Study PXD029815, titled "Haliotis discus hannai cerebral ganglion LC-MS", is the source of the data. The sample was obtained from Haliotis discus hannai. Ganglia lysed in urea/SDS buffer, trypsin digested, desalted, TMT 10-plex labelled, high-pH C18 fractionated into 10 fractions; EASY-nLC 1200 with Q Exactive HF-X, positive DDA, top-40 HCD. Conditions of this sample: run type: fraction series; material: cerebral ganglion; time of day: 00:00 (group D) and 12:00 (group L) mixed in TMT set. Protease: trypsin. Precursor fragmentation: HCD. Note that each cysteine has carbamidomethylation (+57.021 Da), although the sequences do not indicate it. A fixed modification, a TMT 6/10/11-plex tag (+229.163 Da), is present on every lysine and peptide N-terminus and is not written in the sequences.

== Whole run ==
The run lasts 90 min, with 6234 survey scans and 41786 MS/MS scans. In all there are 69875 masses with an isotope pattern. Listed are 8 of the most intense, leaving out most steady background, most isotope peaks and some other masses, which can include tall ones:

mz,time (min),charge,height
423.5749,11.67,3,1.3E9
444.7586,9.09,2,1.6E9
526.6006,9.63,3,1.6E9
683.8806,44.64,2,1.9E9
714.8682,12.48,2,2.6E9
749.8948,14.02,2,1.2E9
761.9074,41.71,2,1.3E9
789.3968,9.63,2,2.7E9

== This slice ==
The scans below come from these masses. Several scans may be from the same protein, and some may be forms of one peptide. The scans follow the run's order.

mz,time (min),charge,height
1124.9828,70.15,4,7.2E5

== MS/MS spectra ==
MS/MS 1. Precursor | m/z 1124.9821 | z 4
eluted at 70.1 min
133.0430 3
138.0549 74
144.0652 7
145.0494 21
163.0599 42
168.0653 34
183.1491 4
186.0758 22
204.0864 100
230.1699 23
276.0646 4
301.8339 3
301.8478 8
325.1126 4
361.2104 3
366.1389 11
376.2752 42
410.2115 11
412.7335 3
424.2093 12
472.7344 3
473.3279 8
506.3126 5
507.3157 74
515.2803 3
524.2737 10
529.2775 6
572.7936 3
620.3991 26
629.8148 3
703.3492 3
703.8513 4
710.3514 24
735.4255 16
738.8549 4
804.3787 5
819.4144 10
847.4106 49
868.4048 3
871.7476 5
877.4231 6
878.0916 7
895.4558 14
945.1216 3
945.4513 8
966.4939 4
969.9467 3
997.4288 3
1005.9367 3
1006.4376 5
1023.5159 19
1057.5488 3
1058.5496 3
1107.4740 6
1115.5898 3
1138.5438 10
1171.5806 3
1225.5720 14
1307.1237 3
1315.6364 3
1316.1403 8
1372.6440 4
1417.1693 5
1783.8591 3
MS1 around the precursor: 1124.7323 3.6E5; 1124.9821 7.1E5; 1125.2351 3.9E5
Matches:
1) MYWHPLSN(HexNAc2Hex9)FSDGACDIMK isolated at M+2 - 0.90
Protein: Metalloprotease (A0A0E3IRT4, Haliotis discus)
Matched peaks:
- 376.2752: y1+
- 507.3157: y2+
- 620.3991: y3+
- 735.4255: y4+
- 895.4558: y5+
- 966.4939: y6+
- 1023.5159: y7+
- 1138.5438: y8+
- 1225.5720: y9+
- 1372.6440: y10+
- 1783.8591: y14+
- 361.2104: b1+
- 524.2737: b2+
- 710.3514: b3+
- 847.4106: b4+
- 424.2093: b4++
- 472.7344: b5++
- 1057.5488: b6+
- 529.2775: b6++
- 572.7936: b7++
- 629.8148: b8++
- 703.3492: b9++
- 804.3787: b11++
- 868.4048: b13++
- 1005.9367: b15++
- 997.4288: b15-NH3++
- 819.4144: a4+
- 138.0549: HexNAc fragment
- 144.0652: HexNAc fragment
- 168.0653: HexNAc-2H2O
- 186.0758: HexNAc-H2O
- 204.0864: HexNAc
- 366.1389: HexHexNAc
- 877.4231: Y0+++
- 945.1216: Y1+++
- 1315.6364: Y0++
- 1417.1693: Y1++
- 276.0646: internal-CD
- 133.0430: Imm-C(cam)
- 230.1699: intact tag
- 703.8513: b9++ iso1
- 945.4513: Y1+++ iso1
- 1006.4376: b15++ iso1
- 1058.5496: b6+ iso1
- 1316.1403: Y0++ iso1

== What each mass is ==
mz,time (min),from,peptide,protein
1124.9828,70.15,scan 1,MYWHPLSN(HexNAc2Hex9)FSDGACDIMK isolated at M+2,Metalloprotease (A0A0E3IRT4)